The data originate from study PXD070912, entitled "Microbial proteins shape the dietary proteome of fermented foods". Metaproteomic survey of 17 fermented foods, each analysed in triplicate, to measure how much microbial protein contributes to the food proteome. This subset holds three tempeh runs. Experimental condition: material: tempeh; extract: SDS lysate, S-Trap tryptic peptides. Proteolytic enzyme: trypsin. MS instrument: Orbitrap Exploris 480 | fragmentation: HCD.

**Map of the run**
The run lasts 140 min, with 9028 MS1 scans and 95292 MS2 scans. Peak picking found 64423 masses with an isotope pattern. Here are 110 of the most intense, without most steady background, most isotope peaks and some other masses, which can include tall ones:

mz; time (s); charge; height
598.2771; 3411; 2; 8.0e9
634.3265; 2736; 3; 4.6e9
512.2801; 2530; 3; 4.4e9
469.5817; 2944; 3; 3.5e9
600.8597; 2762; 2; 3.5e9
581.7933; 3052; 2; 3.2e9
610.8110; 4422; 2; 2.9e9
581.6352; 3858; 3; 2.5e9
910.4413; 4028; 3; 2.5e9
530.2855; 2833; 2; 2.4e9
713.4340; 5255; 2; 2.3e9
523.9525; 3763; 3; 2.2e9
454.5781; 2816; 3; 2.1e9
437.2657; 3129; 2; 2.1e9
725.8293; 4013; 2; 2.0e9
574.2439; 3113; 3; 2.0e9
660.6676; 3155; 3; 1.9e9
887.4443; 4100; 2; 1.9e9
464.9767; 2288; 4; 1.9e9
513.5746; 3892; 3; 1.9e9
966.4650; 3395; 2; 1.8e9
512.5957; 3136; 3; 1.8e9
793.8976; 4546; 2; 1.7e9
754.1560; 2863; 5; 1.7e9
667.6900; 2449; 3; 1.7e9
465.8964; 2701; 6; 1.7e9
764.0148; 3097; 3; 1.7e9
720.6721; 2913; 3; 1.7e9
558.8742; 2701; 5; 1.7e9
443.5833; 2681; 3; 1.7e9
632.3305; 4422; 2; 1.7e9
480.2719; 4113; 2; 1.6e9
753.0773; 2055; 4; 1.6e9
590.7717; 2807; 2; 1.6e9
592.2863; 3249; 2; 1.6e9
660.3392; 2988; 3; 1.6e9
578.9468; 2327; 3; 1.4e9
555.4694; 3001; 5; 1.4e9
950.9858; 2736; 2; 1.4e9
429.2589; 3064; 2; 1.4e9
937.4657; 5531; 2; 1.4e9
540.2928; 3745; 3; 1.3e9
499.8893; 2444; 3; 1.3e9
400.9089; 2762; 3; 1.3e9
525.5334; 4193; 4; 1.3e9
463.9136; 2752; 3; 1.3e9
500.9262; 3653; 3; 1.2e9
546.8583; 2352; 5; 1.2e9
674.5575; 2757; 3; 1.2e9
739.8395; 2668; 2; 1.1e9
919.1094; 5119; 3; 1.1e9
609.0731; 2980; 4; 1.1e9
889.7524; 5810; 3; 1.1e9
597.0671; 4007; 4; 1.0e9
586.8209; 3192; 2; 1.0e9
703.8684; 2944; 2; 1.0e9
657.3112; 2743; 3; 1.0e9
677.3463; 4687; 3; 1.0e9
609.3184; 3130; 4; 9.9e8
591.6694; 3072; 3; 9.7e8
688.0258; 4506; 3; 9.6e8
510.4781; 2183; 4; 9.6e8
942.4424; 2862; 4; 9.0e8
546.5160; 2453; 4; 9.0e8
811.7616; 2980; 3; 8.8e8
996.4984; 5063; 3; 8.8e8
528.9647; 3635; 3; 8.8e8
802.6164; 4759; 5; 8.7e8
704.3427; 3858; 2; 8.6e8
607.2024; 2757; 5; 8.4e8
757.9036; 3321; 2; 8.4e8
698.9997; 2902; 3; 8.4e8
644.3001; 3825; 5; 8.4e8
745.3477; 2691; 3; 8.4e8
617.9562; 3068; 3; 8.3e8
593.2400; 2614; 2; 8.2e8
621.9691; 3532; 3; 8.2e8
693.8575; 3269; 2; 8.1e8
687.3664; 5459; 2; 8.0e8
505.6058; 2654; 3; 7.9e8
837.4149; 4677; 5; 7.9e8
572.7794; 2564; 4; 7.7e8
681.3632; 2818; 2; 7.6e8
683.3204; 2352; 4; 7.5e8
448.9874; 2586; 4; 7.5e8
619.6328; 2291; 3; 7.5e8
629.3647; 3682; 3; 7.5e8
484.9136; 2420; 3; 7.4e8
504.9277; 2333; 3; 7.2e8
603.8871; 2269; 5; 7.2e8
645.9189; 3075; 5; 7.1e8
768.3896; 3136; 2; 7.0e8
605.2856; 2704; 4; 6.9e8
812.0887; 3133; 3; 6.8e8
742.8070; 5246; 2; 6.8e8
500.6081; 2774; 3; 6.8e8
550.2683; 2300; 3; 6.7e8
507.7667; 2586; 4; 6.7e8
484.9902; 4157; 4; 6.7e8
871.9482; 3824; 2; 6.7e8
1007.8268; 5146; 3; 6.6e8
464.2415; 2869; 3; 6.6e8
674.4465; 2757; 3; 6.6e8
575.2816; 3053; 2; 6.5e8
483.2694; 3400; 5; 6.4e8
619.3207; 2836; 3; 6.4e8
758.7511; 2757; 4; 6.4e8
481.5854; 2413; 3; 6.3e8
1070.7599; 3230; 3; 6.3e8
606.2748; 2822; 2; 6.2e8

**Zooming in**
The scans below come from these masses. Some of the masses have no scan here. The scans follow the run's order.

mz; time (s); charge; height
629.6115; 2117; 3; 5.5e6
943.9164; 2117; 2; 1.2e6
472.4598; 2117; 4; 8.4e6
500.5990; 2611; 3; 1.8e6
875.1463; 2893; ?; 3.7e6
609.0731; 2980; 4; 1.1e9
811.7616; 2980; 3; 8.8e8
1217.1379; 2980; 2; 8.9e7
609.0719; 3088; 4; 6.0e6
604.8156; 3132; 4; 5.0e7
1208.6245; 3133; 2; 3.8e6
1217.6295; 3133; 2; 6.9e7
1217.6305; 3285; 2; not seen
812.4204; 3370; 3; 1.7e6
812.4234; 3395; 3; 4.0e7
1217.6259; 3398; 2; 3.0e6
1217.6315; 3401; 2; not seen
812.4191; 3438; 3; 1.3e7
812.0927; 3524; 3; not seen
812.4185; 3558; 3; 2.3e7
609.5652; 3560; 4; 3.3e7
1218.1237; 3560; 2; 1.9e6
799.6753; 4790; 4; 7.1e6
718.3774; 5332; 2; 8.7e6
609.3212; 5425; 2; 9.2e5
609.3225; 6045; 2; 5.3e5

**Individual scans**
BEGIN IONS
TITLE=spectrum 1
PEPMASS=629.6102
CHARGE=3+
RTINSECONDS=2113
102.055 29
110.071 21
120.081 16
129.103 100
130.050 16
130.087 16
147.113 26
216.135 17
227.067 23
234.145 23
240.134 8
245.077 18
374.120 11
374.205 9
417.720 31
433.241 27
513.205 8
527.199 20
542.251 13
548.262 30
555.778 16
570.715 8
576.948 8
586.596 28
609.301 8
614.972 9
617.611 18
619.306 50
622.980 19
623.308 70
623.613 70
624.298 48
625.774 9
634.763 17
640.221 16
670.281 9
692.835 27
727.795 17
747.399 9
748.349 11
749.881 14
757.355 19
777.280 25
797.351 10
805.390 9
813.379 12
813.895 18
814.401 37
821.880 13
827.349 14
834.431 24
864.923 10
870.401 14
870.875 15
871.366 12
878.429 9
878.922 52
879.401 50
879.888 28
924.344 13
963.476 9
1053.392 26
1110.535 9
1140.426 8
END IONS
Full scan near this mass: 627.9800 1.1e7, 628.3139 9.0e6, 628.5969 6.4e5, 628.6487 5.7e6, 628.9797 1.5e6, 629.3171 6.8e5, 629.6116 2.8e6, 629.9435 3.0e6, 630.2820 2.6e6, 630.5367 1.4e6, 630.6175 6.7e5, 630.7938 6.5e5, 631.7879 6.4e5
Annotation: 129.103: y1-H2O; 623.613: precursor-H2O+++; 619.306: y7; 417.720: y9++; 548.262: y6; 102.055: a1; 586.596: y16+++; 692.835: y13++; 433.241: y5; 147.113: y1; 1053.392: b8; 777.280: b6; 834.431: y9; 227.067: b2-H2O; 234.145: y2; 110.071: imm(H); 527.199: b8++; 757.355: y14++; 245.077: b2; 216.135: y2-H2O; 634.763: b10++; 727.795: b12++; 555.778: y11++; 130.050: b1; 120.081: imm(F); 640.221: b5; 130.087: y1-NH3; 827.349: b15++; 924.344: b7; 821.880: y15++; 374.120: b3; 748.349: y14-H2O++; 963.476: y10; 670.281: b11++; 747.399: y8; 1110.535: y11; 374.205: y8++; 570.715: b9++; 1140.426: b9
Proposed peptide: (ac)-SDEEHHFESKADAGASK
Confidence in the match: 99%
Alternatives: none

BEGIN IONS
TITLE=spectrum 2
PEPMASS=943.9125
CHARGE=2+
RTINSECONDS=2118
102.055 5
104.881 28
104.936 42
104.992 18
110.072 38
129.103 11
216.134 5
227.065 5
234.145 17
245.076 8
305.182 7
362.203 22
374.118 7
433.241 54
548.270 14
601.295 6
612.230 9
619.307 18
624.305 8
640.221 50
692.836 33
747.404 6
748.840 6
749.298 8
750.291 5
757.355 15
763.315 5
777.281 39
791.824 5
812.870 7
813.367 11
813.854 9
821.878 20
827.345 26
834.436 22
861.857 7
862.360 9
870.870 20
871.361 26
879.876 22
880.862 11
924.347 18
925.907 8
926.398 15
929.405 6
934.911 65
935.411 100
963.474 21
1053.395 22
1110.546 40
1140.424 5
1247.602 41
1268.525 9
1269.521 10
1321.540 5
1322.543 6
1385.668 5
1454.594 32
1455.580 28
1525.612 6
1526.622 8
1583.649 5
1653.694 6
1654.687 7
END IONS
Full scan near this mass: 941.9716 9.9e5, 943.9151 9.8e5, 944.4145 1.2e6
Same neutral mass as scan 1, in a different charge state and at about the same time. Shared peaks include that scan's y7, y8, y9, y10, y11, y13++, y14++ and y15++.
Annotation: 935.411: precursor-NH3++; 934.911: precursor-H2O++; 433.241: y5; 640.221: b5; 1247.602: y12; 1110.546: y11; 777.281: b6; 110.072: imm(H); 692.836: y13++; 1454.594: b12; 827.345: b15++; 1053.395: b8; 362.203: y4; 834.436: y9; 963.474: y10; 821.878: y15++; 870.870: b16++; 924.347: b7; 619.307: y7; 234.145: y2; 757.355: y14++; 548.270: y6; 813.367: y15-NH3++; 129.103: y1-H2O; 1269.521: b10 iso1; 862.360: b16-H2O++ iso1; 1268.525: b10; 612.230: a5; 245.076: b2; 1526.622: b13 iso1; 624.305: y12++; 374.118: b3; 305.182: y3; 812.870: y15-H2O++; 1654.687: b15 iso1; 861.857: b16-H2O++; 1525.612: b13; 601.295: y7-H2O; 1322.543: b11-NH3; 747.404: y8; 1653.694: b15; 748.840: y14-NH3++; 791.824: b14++; 763.315: b13++; 1140.424: b9; 227.065: b2-H2O; 216.134: y2-H2O; 102.055: a1; 1321.540: b11-H2O
Proposed peptide: (ac)-SDEEHHFESKADAGASK
Confidence in the match: 99%
Alternatives: none

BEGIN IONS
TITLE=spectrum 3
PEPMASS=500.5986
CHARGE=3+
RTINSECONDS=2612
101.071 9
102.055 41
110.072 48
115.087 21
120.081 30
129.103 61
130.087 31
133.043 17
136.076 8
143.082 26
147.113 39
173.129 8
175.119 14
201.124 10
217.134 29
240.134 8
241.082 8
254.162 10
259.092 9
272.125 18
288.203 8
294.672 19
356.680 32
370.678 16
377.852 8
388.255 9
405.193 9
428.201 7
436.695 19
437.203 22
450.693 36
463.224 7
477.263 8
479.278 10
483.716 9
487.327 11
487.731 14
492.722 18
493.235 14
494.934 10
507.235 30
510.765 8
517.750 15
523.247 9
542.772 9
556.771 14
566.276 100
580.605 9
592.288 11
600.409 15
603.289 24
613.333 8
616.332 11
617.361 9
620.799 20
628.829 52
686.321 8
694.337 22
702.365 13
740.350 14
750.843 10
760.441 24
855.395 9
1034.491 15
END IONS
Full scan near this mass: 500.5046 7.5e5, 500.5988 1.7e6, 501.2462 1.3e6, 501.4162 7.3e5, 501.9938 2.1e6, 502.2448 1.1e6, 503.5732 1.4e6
Annotation: 129.103: y1-H2O; 110.072: imm(H); 102.055: a1; 147.113: y1; 450.693: b7++; 130.087: y1-NH3; 507.235: b8++; 760.441: y7; 603.289: b5; 620.799: b11++; 133.043: imm(C(cam)); 370.678: b6++; 600.409: y6; 740.350: b6; 556.771: b9++; 487.327: y5; 592.288: b10++; 388.255: y4; 136.076: imm(Y)
Proposed peptide: ERPYGHC(cam)LVAGIK
Confidence in the match: 99%
Alternatives: none

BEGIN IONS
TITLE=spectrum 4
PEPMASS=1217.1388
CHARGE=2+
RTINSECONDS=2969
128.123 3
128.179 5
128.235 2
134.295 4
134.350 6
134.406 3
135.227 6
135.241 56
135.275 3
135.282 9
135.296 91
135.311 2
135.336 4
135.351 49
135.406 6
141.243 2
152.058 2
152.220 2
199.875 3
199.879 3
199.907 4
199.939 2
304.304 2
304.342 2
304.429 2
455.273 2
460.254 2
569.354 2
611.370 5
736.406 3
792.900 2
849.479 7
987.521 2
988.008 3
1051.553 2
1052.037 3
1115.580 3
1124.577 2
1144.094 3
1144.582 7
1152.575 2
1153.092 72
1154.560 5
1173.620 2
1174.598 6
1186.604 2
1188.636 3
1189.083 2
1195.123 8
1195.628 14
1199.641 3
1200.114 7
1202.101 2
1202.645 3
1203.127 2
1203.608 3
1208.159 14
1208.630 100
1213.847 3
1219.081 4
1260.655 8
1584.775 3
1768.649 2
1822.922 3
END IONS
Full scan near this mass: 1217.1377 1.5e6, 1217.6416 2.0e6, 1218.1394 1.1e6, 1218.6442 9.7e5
Annotation: 1208.630: precursor-NH3++; 1260.655: y11; 849.479: y7; 611.370: b5; 1115.580: b19++; 1584.775: b14; 736.406: y6; 1144.094: b20++; 1822.922: y16; 1173.620: b10; 1051.553: b18++; 455.273: b4; 987.521: b17++; 1124.577: y19++; 460.254: y4; 792.900: b14++; 1186.604: y10-NH3
Proposed peptide: NALRRPSYTNGPQEIYIQQGK
Confidence in the match: 99%
Alternatives: none

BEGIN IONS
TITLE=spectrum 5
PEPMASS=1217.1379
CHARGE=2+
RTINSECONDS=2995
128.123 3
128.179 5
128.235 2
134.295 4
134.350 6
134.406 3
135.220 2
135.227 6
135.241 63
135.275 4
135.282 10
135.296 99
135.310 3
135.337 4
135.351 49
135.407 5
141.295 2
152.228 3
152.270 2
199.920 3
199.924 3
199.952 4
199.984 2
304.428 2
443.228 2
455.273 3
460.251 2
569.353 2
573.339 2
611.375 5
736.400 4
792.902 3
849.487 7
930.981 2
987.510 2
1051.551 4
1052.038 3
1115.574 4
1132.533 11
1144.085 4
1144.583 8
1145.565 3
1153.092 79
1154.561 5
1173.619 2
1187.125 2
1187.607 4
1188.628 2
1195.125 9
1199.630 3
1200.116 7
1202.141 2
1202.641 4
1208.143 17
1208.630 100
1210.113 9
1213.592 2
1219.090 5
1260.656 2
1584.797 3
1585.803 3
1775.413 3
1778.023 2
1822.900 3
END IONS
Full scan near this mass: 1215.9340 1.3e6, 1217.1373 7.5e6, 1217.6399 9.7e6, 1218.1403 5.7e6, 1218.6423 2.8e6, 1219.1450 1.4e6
Same precursor as scan 4 and at about the same time. The peaks in common include scan 4's b18++, b19++, b20++, y4, y6, y7, y11 and y16.
Annotation: 1208.630: precursor-NH3++; 1208.143: precursor-H2O++; 1144.583: b20++ iso1; 849.487: y7; 611.375: b5; 736.400: y6; 1144.085: b20++; 1051.551: b18++; 1115.574: b19++; 792.902: b14++; 1585.803: b14 iso1; 1584.797: b14; 1822.900: y16; 455.273: b4; 930.981: b16++; 443.228: y4-NH3; 1173.619: b10; 987.510: b17++; 1260.656: y11; 460.251: y4; 1213.592: b11-NH3; 573.339: y5
Proposed peptide: NALRRPSYTNGPQEIYIQQGK
Confidence in the match: 99%
Alternatives: none

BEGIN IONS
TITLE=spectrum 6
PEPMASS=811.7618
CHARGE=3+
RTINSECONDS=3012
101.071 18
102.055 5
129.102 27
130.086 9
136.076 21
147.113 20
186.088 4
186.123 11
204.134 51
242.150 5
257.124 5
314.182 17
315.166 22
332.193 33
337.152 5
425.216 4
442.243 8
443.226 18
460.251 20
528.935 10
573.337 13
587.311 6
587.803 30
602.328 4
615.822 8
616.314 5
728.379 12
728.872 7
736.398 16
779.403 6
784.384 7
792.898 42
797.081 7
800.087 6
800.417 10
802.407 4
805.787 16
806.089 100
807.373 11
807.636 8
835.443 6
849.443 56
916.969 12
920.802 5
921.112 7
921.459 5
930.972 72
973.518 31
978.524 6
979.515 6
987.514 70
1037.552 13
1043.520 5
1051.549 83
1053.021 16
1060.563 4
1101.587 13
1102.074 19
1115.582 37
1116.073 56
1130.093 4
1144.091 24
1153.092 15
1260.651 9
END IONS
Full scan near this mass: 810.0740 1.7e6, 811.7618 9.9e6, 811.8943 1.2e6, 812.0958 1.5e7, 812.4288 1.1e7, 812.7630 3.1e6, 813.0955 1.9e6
The same neutral mass as scan 4, in a different charge state. Recurring here: scan 4's b14++, b17++, b18++, b19++, b20++, y4, y6 and y11.
Annotation: 806.089: precursor-NH3+++; 1051.549: b18++; 930.972: b16++; 987.514: b17++; 1116.073: y19-NH3++; 849.443: b15++; 204.134: y2; 792.898: b14++; 1115.582: b19++; 332.193: y3; 129.102: y1-H2O; 1144.091: b20++; 315.166: y3-NH3; 136.076: imm(Y); 460.251: y4; 147.113: y1; 443.226: y4-NH3; 101.071: imm(Q); 314.182: y3-H2O; 736.398: y6; 573.337: y5; 728.379: b13++; 186.123: y2-H2O; 1260.651: y11; 130.086: y1-NH3; 442.243: y4-H2O; 615.822: b11++; 784.384: b14-NH3++; 978.524: y8; 587.311: b10++; 242.150: internal IQ; 257.124: internal QQ; 102.055: imm(E); 602.328: y10++; 186.088: b2
Proposed peptide: NALRRPSYTNGPQEIYIQQGK
Confidence in the match: 99%
Alternatives: none

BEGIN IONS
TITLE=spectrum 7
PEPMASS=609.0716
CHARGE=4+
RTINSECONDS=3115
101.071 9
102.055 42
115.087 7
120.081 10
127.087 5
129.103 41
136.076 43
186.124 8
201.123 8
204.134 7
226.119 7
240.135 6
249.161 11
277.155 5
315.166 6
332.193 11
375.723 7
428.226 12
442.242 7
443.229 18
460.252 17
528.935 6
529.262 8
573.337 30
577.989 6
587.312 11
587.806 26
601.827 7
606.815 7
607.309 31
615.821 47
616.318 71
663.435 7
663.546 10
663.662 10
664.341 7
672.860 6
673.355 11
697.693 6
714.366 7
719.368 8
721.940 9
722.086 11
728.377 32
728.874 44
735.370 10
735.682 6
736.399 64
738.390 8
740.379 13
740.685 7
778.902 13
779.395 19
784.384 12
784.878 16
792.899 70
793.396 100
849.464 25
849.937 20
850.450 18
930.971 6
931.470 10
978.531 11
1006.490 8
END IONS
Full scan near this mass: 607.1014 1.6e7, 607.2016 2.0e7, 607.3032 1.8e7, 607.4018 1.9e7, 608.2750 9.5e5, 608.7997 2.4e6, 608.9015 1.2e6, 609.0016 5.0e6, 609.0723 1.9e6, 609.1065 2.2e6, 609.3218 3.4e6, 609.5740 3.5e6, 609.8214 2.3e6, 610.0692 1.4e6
The same neutral mass as scan 5, at another charge, but 2 min later. Shared peaks include scan 5's b14++, b16++, y4, y5 and y6.
Annotation: 793.396: b14++ iso1; 616.318: b11++ iso1; 792.899: b14++; 736.399: y6; 615.821: b11++; 728.874: b13++ iso1; 136.076: imm(Y); 102.055: imm(E); 129.103: y1-H2O; 728.377: b13++; 607.309: b11-NH3++; 573.337: y5; 460.252: y4; 784.384: b14-NH3++; 332.193: y3; 978.531: y8; 587.312: b10++; 931.470: b16++ iso1; 101.071: imm(Q); 719.368: y6-NH3; 186.124: y2-H2O; 204.134: y2; 442.242: y4-H2O; 606.815: b11-H2O++; 315.166: y3-NH3; 528.935: b14+++; 930.971: b16++
Proposed peptide: NALRRPSYTNGPQEIYIQQGK
Confidence in the match: 99%
Alternatives: none

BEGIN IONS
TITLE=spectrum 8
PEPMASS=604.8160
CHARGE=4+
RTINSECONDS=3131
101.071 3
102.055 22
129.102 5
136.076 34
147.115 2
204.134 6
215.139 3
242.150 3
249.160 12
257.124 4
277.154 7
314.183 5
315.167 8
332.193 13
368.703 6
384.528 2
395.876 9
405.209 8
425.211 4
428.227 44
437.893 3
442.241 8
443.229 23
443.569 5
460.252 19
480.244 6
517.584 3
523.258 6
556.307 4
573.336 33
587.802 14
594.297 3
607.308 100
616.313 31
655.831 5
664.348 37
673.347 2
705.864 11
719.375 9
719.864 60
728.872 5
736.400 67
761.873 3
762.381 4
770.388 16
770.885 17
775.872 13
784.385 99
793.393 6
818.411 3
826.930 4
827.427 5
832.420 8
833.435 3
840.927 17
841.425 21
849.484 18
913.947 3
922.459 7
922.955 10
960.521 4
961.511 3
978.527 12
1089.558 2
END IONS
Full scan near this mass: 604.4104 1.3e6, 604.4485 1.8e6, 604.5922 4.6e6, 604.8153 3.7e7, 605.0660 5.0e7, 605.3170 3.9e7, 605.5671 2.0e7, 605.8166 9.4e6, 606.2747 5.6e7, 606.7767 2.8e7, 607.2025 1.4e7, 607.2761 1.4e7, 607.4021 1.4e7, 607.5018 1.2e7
Annotation: 607.308: b11++; 784.385: b14++; 736.400: y6; 719.864: b13++; 136.076: imm(Y); 573.336: y5; 443.229: y4-NH3; 102.055: imm(E); 841.425: b15++ iso1; 460.252: y4; 849.484: y7; 840.927: b15++; 775.872: b14-NH3++; 332.193: y3; 249.160: internal IY-CO; 978.527: y8; 922.955: b16++ iso1; 719.375: y6-NH3; 832.420: b15-NH3++; 405.209: b11+++; 315.167: y3-NH3; 442.241: y4-H2O; 922.459: b16++; 277.154: internal IY; 368.703: y6++; 523.258: b14+++; 204.134: y2; 480.244: b13+++; 655.831: b12++; 129.102: y1-H2O; 314.183: y3-H2O; 556.307: y5-NH3; 960.521: y8-H2O; 257.124: internal QQ; 101.071: imm(Q); 242.150: internal IQ; 913.947: b16-NH3++; 1089.558: y9-NH3; 147.115: y1
Proposed peptide: NALRRPSYTN(-nh3)GPQEIYIQQGK
Confidence in the match: 35%
Alternatives: N(-nh3)ALRRPSYTNGPQEIYIQQGK (prob. 35%); something else (prob. 30%)

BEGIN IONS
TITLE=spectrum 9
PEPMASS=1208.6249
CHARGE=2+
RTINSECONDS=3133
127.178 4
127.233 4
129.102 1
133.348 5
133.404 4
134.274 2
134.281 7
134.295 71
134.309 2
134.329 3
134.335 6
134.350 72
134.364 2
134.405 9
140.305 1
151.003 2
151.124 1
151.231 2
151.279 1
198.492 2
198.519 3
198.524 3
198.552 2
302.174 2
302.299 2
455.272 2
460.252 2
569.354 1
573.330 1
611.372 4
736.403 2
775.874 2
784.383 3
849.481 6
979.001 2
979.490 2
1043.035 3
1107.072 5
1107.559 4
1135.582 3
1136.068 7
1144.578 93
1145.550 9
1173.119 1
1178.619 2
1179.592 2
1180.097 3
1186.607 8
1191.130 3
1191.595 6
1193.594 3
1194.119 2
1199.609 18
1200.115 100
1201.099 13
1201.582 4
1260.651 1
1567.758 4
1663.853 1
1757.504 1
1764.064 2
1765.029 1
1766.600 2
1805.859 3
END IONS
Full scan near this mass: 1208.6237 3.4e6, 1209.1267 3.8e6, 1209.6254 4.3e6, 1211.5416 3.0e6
Compared with scan 7, the neutral mass is about 17.02 Da lighter. Shared peaks include scan 7's y4, y5 and y6. Shifted by that mass, divided by the ion's charge: scan 7's b14++ to 784.383.
Annotation: 1200.115: precursor-NH3++; 1199.609: precursor-H2O++; 1186.607: y10-NH3; 849.481: y7; 1107.072: b19++; 611.372: b5; 1107.559: y19-NH3++; 1567.758: b14; 1135.582: b20++; 1043.035: b18++; 784.383: b14++; 1805.859: y16; 775.874: b14-NH3++; 736.403: y6; 455.272: b4; 460.252: y4; 979.001: b17++; 1260.651: y11; 129.102: y1-H2O; 573.330: y5
Proposed peptide: NALRRPSYTN(-nh3)GPQEIYIQQGK
Confidence in the match: 60%
Alternatives: NALRRPSYTNGPQ(-nh3)EIYIQQGK (prob. 10%); something else (prob. 30%)

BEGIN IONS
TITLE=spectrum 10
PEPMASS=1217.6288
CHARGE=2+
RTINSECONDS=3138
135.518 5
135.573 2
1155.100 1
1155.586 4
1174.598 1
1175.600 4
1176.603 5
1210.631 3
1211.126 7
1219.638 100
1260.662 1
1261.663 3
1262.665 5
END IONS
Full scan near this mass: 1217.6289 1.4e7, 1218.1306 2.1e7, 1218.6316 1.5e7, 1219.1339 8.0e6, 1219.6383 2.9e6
Annotation: 1174.598: b10; 1260.662: y11
Proposed peptide: NALRRPSYTN(deam)GPQEIYIQQGK
Confidence in the match: 50%
Alternatives: N(deam)ALRRPSYTNGPQEIYIQQGK (prob. 5%); something else (prob. 45%)

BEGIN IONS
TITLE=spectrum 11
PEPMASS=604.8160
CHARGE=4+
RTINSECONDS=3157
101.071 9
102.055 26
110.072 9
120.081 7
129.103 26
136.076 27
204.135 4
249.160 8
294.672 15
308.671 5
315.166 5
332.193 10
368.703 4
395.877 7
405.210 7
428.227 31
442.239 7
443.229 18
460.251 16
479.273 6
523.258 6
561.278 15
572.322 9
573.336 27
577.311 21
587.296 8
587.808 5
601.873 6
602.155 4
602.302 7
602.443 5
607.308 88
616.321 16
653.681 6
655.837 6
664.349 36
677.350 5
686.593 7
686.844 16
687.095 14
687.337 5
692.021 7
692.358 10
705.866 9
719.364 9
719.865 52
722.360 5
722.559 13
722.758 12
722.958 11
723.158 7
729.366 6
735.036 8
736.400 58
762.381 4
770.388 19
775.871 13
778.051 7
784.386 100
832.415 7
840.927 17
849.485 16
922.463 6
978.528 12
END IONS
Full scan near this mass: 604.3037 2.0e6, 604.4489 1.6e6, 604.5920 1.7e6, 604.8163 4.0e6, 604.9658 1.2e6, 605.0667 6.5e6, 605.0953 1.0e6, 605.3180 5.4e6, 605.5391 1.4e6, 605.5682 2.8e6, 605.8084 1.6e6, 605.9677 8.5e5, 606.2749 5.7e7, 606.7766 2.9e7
Annotation: 784.386: b14++; 607.308: b11++; 736.400: y6; 719.865: b13++; 573.336: y5; 136.076: imm(Y); 129.103: y1-H2O; 102.055: imm(E); 443.229: y4-NH3; 840.927: b15++; 849.485: y7; 460.251: y4; 775.871: b14-NH3++; 978.528: y8; 332.193: y3; 101.071: imm(Q); 405.210: b11+++; 442.239: y4-H2O; 832.415: b15-NH3++; 523.258: b14+++; 655.837: b12++; 922.463: b16++; 315.166: y3-NH3; 204.135: y2; 368.703: y6++
Proposed peptide: N(-nh3)ALRRPSYTNGPQEIYIQQGK
Confidence in the match: 20%
Alternatives: NALRRPSYTN(-nh3)GPQEIYIQQGK (prob. 15%); something else (prob. 65%)

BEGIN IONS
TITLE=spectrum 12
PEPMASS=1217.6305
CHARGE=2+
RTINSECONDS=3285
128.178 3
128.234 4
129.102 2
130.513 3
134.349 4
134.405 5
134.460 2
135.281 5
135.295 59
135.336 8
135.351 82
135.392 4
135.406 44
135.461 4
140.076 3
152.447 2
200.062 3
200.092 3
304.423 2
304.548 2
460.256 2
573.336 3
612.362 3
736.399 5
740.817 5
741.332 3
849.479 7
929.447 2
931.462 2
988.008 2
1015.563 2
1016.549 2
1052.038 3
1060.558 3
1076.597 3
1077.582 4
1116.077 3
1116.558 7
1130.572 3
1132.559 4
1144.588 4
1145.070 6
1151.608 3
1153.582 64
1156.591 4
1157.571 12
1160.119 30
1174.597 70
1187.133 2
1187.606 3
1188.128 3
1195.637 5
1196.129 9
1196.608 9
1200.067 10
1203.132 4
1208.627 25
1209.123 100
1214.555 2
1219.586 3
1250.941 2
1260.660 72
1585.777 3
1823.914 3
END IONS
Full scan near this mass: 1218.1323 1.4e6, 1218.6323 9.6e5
Compared with scan 6, the neutral mass is about 0.98 Da heavier. Shared peaks include scan 6's y4, y5, y6 and y11. Moved by the same mass, divided by the ion's charge: that scan's b16++ to 931.462, b17++ to 988.008, b18++ to 1052.038, b19++ to 1116.077, b20++ to 1144.588.
Annotation: 1209.123: precursor-NH3++; 1260.660: y11; 1174.597: b10; 1160.119: y20++; 1208.627: precursor-H2O++; 1157.571: b10-NH3; 849.479: y7; 736.399: y6; 1144.588: b20++; 1156.591: b10-H2O; 573.336: y5; 1060.558: b9; 612.362: b5; 1052.038: b18++; 1116.077: b19++; 1585.777: b14; 1151.608: y20-NH3++; 988.008: b17++; 460.256: y4; 931.462: b16++; 129.102: y1-H2O
Proposed peptide: N(deam)ALRRPSYTNGPQEIYIQQGK
Confidence in the match: 65%
Alternatives: NALRRPSYTN(deam)GPQEIYIQQGK (prob. 35%)

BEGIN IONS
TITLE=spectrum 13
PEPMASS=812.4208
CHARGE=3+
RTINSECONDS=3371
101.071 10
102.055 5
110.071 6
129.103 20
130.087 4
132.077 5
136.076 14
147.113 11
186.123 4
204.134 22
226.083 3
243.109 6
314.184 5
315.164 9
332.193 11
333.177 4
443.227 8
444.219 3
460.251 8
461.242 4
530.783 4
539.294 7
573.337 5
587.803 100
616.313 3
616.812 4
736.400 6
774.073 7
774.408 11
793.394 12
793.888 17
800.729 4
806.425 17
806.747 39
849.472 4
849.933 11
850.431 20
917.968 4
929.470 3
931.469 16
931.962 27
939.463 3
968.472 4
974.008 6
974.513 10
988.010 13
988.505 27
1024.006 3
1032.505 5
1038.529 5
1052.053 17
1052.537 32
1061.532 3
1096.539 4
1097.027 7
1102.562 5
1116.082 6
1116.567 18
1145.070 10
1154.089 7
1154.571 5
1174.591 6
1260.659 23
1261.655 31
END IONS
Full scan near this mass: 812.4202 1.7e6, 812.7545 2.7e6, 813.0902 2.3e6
Annotation: 587.803: b10++; 1261.655: y11 iso1; 988.505: b17++ iso1; 931.962: b16++ iso1; 1260.659: y11; 204.134: y2; 129.103: y1-H2O; 850.431: b15++ iso1; 1116.567: y19-NH3++; 931.469: b16++; 136.076: imm(Y); 988.010: b17++; 793.394: b14++; 774.408: y20+++ iso1; 849.933: b15++; 147.113: y1; 332.193: y3; 101.071: imm(Q); 315.164: y3-NH3; 460.251: y4; 443.227: y4-NH3; 774.073: y20+++; 1174.591: b10; 736.400: y6; 573.337: y5; 102.055: imm(E); 314.184: y3-H2O; 616.812: b11++ iso1; 130.087: y1-NH3; 186.123: y2-H2O; 616.313: b11++
Proposed peptide: NALRRPSYTN(deam)GPQEIYIQQGK isolated at M+1
Confidence in the match: 70%
Alternatives: NALRRPSYTN(deam)GPQ(deam)EIYIQQGK (prob. 10%); N(deam)ALRRPSYTNGPQ(deam)EIYIQQGK (prob. 5%); something else (prob. 15%)

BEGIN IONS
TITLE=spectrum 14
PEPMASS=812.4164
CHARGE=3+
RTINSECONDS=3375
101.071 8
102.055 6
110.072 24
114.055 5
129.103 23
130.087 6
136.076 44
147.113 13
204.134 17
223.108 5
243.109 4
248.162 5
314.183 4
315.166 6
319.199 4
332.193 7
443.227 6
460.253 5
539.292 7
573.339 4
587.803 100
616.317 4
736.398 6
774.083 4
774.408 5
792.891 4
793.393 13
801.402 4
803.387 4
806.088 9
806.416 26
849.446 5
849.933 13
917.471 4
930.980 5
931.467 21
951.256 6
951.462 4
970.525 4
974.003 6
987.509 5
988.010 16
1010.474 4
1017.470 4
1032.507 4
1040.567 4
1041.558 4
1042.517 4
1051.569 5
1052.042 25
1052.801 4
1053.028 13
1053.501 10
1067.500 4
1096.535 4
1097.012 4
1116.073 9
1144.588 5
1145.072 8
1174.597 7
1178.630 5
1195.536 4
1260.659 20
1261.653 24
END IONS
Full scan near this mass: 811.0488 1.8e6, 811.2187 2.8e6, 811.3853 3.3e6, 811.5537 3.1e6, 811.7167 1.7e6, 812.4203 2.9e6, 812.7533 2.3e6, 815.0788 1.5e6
Annotation: 587.803: b10++; 136.076: imm(Y); 806.416: precursor-NH3+++; 1052.042: b18++; 1261.653: y11 iso1; 129.103: y1-H2O; 931.467: b16++; 1260.659: y11; 204.134: y2; 988.010: b17++; 147.113: y1; 849.933: b15++; 793.393: b14++; 1116.073: b19++; 806.088: precursor-H2O+++; 101.071: imm(Q); 332.193: y3; 1174.597: b10; 315.166: y3-NH3; 736.398: y6; 443.227: y4-NH3; 130.087: y1-NH3; 102.055: imm(E); 460.253: y4; 1144.588: b20++; 573.339: y5; 314.183: y3-H2O; 616.317: b11++
Proposed peptide: N(deam)ALRRPSYTNGPQEIYIQQGK isolated at M+1
Confidence in the match: 90%
Alternatives: none

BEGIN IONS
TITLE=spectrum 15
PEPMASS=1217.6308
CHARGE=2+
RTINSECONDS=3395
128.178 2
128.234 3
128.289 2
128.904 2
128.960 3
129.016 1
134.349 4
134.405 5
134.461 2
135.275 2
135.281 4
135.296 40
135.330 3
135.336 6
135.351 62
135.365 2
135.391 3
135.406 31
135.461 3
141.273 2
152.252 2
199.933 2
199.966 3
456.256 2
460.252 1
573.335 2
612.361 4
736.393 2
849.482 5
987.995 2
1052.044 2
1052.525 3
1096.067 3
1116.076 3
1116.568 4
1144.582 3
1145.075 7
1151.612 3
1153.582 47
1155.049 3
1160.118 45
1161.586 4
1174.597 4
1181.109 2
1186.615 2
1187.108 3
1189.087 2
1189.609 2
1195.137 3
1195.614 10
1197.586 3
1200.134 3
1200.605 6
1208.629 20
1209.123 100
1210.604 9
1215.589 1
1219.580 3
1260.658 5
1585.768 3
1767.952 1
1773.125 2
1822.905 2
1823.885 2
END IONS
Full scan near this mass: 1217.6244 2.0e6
Annotation: 1209.123: precursor-NH3++; 1160.118: y20++; 1208.629: precursor-H2O++; 1145.075: b20++ iso1; 849.482: y7; 1260.658: y11; 1174.597: b10; 612.361: b5; 1151.612: y20-NH3++; 1585.768: b14; 1144.582: b20++; 1116.076: b19++; 1052.044: b18++; 1822.905: y16; 456.256: b4; 987.995: b17++; 736.393: y6; 573.335: y5; 1186.615: y10-NH3; 460.252: y4
Proposed peptide: N(deam)ALRRPSYTNGPQEIYIQQGK
Confidence in the match: 40%
Alternatives: something else (prob. 60%)

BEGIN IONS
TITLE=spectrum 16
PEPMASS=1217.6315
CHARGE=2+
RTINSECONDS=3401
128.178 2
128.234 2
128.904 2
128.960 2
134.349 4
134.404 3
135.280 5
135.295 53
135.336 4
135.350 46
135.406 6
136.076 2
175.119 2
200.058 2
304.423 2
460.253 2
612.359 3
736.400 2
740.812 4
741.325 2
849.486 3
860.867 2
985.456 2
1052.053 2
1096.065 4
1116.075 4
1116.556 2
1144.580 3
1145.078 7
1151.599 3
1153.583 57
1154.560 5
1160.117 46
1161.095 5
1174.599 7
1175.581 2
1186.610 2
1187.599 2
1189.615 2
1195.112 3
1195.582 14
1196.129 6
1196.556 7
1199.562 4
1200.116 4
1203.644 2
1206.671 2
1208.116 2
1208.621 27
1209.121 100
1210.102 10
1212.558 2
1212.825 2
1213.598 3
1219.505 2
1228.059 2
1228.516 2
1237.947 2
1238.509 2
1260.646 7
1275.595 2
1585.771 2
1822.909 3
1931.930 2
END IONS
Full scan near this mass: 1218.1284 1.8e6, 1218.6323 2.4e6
Compared with scan 6, the neutral mass is about 0.98 Da heavier. Shared peaks include that scan's y4, y6 and y11. Shifted by that mass, divided by the ion's charge: scan 6's b18++ to 1052.053, b19++ to 1116.075, b20++ to 1144.580.
Annotation: 1209.121: precursor-NH3++; 1160.117: y20++; 1208.621: precursor-H2O++; 1174.599: b10; 1260.646: y11; 1145.078: b20++ iso1; 1116.075: b19++; 849.486: y7; 1213.598: b11-H2O; 1144.580: b20++; 1822.909: y16; 1151.599: y20-NH3++; 612.359: b5; 1585.771: b14; 1186.610: y10-NH3; 1203.644: y10; 136.076: imm(Y); 460.253: y4; 1052.053: b18++; 736.400: y6
Proposed peptide: N(deam)ALRRPSYTNGPQEIYIQQGK
Confidence in the match: 99%
Alternatives: none

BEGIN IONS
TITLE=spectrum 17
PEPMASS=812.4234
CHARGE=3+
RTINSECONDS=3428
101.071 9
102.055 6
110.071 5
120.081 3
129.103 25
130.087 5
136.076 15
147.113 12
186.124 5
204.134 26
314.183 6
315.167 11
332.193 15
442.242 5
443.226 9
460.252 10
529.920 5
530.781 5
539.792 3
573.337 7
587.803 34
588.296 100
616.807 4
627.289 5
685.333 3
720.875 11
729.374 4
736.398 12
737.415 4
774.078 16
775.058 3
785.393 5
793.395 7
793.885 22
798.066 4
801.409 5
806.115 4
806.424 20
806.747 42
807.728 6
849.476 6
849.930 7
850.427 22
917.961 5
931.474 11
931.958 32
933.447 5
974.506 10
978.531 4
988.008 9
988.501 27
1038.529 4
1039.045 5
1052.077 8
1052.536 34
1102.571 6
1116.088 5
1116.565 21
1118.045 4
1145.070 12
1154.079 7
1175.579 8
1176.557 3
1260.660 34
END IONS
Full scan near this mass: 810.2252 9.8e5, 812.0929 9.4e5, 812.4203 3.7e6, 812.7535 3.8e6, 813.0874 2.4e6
Relative to scan 16, the neutral mass is about 1.00 Da heavier. The peaks in common include scan 16's y4, y6, y7 and y11. Shifted by that mass, divided by the ion's charge: that scan's b10 to 1175.579, b18++ to 1052.536, b19++ to 1116.565, b20++ to 1145.070.
Annotation: 588.296: b10++; 806.747: precursor-NH3+++; 1052.536: b18++; 1260.660: y11; 931.958: b16++; 988.501: b17++; 204.134: y2; 129.103: y1-H2O; 850.427: b15++; 793.885: b14++; 1116.565: b19++; 806.424: precursor-H2O+++; 774.078: y20+++; 136.076: imm(Y); 332.193: y3; 147.113: y1; 736.398: y6; 1145.070: b20++; 315.167: y3-NH3; 460.252: y4; 101.071: imm(Q); 443.226: y4-NH3; 1175.579: b10; 573.337: y5; 314.183: y3-H2O; 102.055: imm(E); 849.476: y7; 530.781: b9++; 1116.088: y19-H2O++; 186.124: y2-H2O; 130.087: y1-NH3; 442.242: y4-H2O; 616.807: b11++; 978.531: y8
Proposed peptide: N(deam)ALRRPSYTN(deam)GPQEIYIQQGK
Confidence in the match: 85%
Alternatives: something else (prob. 15%)

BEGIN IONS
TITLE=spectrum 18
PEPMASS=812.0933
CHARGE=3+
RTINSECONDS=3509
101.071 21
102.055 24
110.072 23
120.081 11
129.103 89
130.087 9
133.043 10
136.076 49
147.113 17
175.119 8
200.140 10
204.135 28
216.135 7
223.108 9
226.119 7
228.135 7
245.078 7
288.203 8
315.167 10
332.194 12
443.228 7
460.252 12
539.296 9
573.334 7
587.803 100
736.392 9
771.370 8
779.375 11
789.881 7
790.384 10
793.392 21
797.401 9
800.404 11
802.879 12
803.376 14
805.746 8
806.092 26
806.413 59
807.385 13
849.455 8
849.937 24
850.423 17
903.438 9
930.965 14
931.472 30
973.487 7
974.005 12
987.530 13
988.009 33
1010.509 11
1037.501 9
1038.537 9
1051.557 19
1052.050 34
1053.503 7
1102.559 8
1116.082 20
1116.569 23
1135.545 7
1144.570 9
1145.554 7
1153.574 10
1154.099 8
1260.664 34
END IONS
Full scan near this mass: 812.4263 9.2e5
Annotation: 587.803: b10++; 129.103: y1-H2O; 806.413: precursor-NH3+++; 136.076: imm(Y); 1052.050: b18++; 1260.664: y11; 988.009: b17++; 931.472: b16++; 204.135: y2; 806.092: precursor-H2O+++; 102.055: imm(E); 849.937: b15++; 1116.569: y19-NH3++; 101.071: imm(Q); 793.392: b14++; 1116.082: b19++; 147.113: y1; 460.252: y4; 332.194: y3; 315.167: y3-NH3; 130.087: y1-NH3; 1144.570: b20++; 736.392: y6; 903.438: y16-H2O++; 443.228: y4-NH3; 573.334: y5; 226.119: internal PQ
Proposed peptide: NALRRPSYTN(deam)GPQEIYIQQGK
Confidence in the match: 35%
Alternatives: something else (prob. 65%)

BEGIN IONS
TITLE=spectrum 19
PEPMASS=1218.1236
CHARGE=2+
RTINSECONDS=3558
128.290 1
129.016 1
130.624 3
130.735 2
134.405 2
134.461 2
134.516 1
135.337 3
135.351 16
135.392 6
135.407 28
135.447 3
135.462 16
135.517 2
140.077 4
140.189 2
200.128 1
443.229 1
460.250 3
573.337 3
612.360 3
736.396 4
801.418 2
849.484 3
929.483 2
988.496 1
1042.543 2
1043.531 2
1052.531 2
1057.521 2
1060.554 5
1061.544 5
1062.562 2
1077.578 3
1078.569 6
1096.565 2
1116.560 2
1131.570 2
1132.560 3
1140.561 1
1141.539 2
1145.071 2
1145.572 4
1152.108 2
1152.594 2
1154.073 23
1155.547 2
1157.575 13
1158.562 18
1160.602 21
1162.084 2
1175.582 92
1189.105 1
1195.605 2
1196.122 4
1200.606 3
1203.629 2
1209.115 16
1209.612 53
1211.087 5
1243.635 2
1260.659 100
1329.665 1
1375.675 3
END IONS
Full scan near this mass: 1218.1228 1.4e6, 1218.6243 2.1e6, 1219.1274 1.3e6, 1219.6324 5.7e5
The same neutral mass as scan 17, in a different charge state, but 2 min later. Recurring here: scan 17's b18++, b19++, b20++, y4, y5, y6, y7 and y11.
Annotation: 1260.659: y11; 1175.582: b10; 1209.612: precursor-NH3++; 1160.602: y20++; 1158.562: b10-NH3; 1209.115: precursor-H2O++; 1157.575: b10-H2O; 1060.554: b9; 1145.572: b20++ iso1; 736.396: y6; 612.360: b5; 460.250: y4; 849.484: y7; 573.337: y5; 1375.675: y12; 1042.543: b9-H2O; 1243.635: y11-NH3; 1043.531: b9-NH3; 1203.629: y10; 1145.071: b20++; 1116.560: b19++; 1152.108: y20-NH3++; 1052.531: b18++; 1329.665: b12; 988.496: b17++; 443.229: y4-NH3
Proposed peptide: N(deam)ALRRPSYTN(deam)GPQEIYIQQGK
Confidence in the match: 99%
Alternatives: none

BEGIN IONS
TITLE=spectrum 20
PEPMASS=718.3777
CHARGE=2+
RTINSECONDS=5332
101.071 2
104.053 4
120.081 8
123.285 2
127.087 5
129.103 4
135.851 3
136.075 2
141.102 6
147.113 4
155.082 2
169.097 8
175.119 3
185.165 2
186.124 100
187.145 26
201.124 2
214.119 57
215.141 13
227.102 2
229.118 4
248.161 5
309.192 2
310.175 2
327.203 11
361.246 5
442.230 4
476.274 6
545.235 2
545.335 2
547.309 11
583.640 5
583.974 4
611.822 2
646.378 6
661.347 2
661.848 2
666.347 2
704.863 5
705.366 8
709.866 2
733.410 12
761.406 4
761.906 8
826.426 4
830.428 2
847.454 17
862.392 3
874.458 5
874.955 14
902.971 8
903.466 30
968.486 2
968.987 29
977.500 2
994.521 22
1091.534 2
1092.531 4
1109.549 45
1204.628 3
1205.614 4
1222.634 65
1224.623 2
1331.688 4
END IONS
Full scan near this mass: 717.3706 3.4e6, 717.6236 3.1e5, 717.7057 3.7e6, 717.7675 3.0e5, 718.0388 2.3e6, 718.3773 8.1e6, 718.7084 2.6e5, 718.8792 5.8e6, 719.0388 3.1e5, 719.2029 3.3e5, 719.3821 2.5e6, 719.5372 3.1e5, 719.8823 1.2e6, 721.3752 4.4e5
Annotation: 186.124: a2; 1222.634: y11; 214.119: b2; 1109.549: y10; 187.145: internal LT-CO; 994.521: y9; 847.454: y8; 215.141: internal LT; 733.410: y7; 327.203: b3; 547.309: y5; 120.081: imm(F); 476.274: y4; 646.378: y6; 361.246: y3; 248.161: y2; 442.230: b4; 129.103: y1-H2O; 147.113: y1; 229.118: internal LD; 1205.614: y11-NH3; 1092.531: y10-NH3; 1204.628: y11-H2O; 830.428: y8-NH3; 1091.534: y10-H2O; 201.124: internal LD-CO; 977.500: y9-NH3; 310.175: b3-NH3; 611.822: y11++; 709.866: precursor-NH3++; 309.192: b3-H2O
Proposed peptide: NVLDFNSVADLTK
Confidence in the match: 99%
Alternatives: none

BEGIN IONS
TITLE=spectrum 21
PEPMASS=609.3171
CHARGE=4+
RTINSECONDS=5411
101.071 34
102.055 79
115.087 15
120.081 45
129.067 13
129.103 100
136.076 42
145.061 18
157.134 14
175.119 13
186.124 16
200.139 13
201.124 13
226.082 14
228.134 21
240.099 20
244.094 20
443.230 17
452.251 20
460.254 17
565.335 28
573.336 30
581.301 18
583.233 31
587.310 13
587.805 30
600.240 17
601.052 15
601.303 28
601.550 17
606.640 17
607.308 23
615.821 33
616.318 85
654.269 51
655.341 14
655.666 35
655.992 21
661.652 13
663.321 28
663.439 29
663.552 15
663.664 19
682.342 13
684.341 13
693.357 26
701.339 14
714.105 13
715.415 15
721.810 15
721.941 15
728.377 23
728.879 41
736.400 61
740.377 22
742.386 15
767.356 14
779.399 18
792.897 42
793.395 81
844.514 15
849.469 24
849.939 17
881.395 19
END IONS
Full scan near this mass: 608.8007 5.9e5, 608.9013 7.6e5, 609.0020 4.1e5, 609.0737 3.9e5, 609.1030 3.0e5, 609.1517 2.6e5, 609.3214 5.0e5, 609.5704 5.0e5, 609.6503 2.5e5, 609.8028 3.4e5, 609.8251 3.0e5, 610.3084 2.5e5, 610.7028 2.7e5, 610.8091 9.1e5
Same neutral mass as scan 16, at another charge, but 34 min later. A modification may sit on another residue here, which would move the fragments between the two sites. Shared peaks include scan 16's y4, y6 and y7.
Annotation: 129.103: y1-H2O; 616.318: b11++; 793.395: b14++; 102.055: imm(E); 736.400: y6; 136.076: imm(Y); 728.879: b13++; 101.071: imm(Q); 587.805: b10++; 573.336: y5; 849.469: y7; 607.308: b11-H2O++; 849.939: b15++; 443.230: y4-NH3; 460.254: y4; 186.124: y2-H2O
Proposed peptide: NALRRPSYTN(deam)GPQEIYIQQGK
Confidence in the match: 70%
Alternatives: N(deam)ALRRPSYTNGPQEIYIQQGK (prob. 10%); NALRRPSYTNGPQ(deam)EIYIQQGK (prob. 5%); something else (prob. 15%)

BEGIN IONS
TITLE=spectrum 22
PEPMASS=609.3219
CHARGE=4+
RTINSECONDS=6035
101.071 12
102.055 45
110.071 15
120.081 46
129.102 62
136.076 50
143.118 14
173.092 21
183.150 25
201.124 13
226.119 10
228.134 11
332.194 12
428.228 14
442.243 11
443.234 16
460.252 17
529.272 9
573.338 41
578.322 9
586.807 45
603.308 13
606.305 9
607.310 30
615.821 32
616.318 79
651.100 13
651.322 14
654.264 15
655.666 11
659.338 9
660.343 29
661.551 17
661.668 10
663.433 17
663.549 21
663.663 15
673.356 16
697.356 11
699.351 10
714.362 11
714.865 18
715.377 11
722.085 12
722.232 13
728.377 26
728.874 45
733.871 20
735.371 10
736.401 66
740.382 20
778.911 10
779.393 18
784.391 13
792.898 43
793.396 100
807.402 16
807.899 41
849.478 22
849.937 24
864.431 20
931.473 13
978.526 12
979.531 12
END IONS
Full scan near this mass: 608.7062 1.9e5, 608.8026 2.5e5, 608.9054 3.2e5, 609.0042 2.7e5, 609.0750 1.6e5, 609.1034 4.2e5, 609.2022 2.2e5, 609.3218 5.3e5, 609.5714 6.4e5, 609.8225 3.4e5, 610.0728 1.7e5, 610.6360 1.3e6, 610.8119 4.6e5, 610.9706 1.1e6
Same neutral mass as scan 16, at another charge, but 44 min later. A modification may sit on another residue here, which would move the fragments between the two sites. Shared peaks include that scan's y4, y6 and y7.
Annotation: 793.396: b14++; 616.318: b11++; 736.401: y6; 129.102: y1-H2O; 136.076: imm(Y); 102.055: imm(E); 728.874: b13++; 573.338: y5; 607.310: b11-H2O++; 849.937: b15++; 849.478: y7; 460.252: y4; 443.234: y4-NH3; 784.391: b14-H2O++; 931.473: b16++; 101.071: imm(Q); 979.531: y8 iso1; 978.526: y8; 332.194: y3; 442.243: y4-H2O; 529.272: b14+++
Proposed peptide: NALRRPSYTN(deam)GPQEIYIQQGK
Confidence in the match: 75%
Alternatives: N(deam)ALRRPSYTNGPQEIYIQQGK (prob. 10%); something else (prob. 15%)

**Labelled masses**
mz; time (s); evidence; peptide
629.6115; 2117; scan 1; (ac)-SDEEHHFESKADAGASK
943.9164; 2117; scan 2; (ac)-SDEEHHFESKADAGASK
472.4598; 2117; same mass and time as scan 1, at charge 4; (ac)-SDEEHHFESKADAGASK
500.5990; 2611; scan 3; ERPYGHC(cam)LVAGIK
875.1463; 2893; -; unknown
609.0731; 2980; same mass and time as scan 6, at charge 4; NALRRPSYTNGPQEIYIQQGK
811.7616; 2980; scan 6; NALRRPSYTNGPQEIYIQQGK
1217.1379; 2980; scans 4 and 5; NALRRPSYTNGPQEIYIQQGK
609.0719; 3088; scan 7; NALRRPSYTNGPQEIYIQQGK
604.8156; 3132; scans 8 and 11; NALRRPSYTN(-nh3)GPQEIYIQQGK (only a guess)
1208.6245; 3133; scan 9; NALRRPSYTN(-nh3)GPQEIYIQQGK (uncertain)
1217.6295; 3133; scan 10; NALRRPSYTN(deam)GPQEIYIQQGK (uncertain)
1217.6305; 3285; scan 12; N(deam)ALRRPSYTNGPQEIYIQQGK (site uncertain)
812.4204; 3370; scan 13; NALRRPSYTN(deam)GPQEIYIQQGK isolated at M+1 (modification uncertain)
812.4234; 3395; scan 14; N(deam)ALRRPSYTNGPQEIYIQQGK isolated at M+1
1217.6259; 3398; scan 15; N(deam)ALRRPSYTNGPQEIYIQQGK (only a guess)
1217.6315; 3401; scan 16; N(deam)ALRRPSYTNGPQEIYIQQGK
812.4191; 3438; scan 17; N(deam)ALRRPSYTN(deam)GPQEIYIQQGK
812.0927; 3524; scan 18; NALRRPSYTN(deam)GPQEIYIQQGK (only a guess)
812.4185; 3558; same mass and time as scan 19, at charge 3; N(deam)ALRRPSYTN(deam)GPQEIYIQQGK
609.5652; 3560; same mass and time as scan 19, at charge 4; N(deam)ALRRPSYTN(deam)GPQEIYIQQGK
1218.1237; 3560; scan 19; N(deam)ALRRPSYTN(deam)GPQEIYIQQGK
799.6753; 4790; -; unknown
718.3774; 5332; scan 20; NVLDFNSVADLTK
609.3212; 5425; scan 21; NALRRPSYTN(deam)GPQEIYIQQGK (site uncertain)
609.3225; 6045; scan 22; NALRRPSYTN(deam)GPQEIYIQQGK (site uncertain)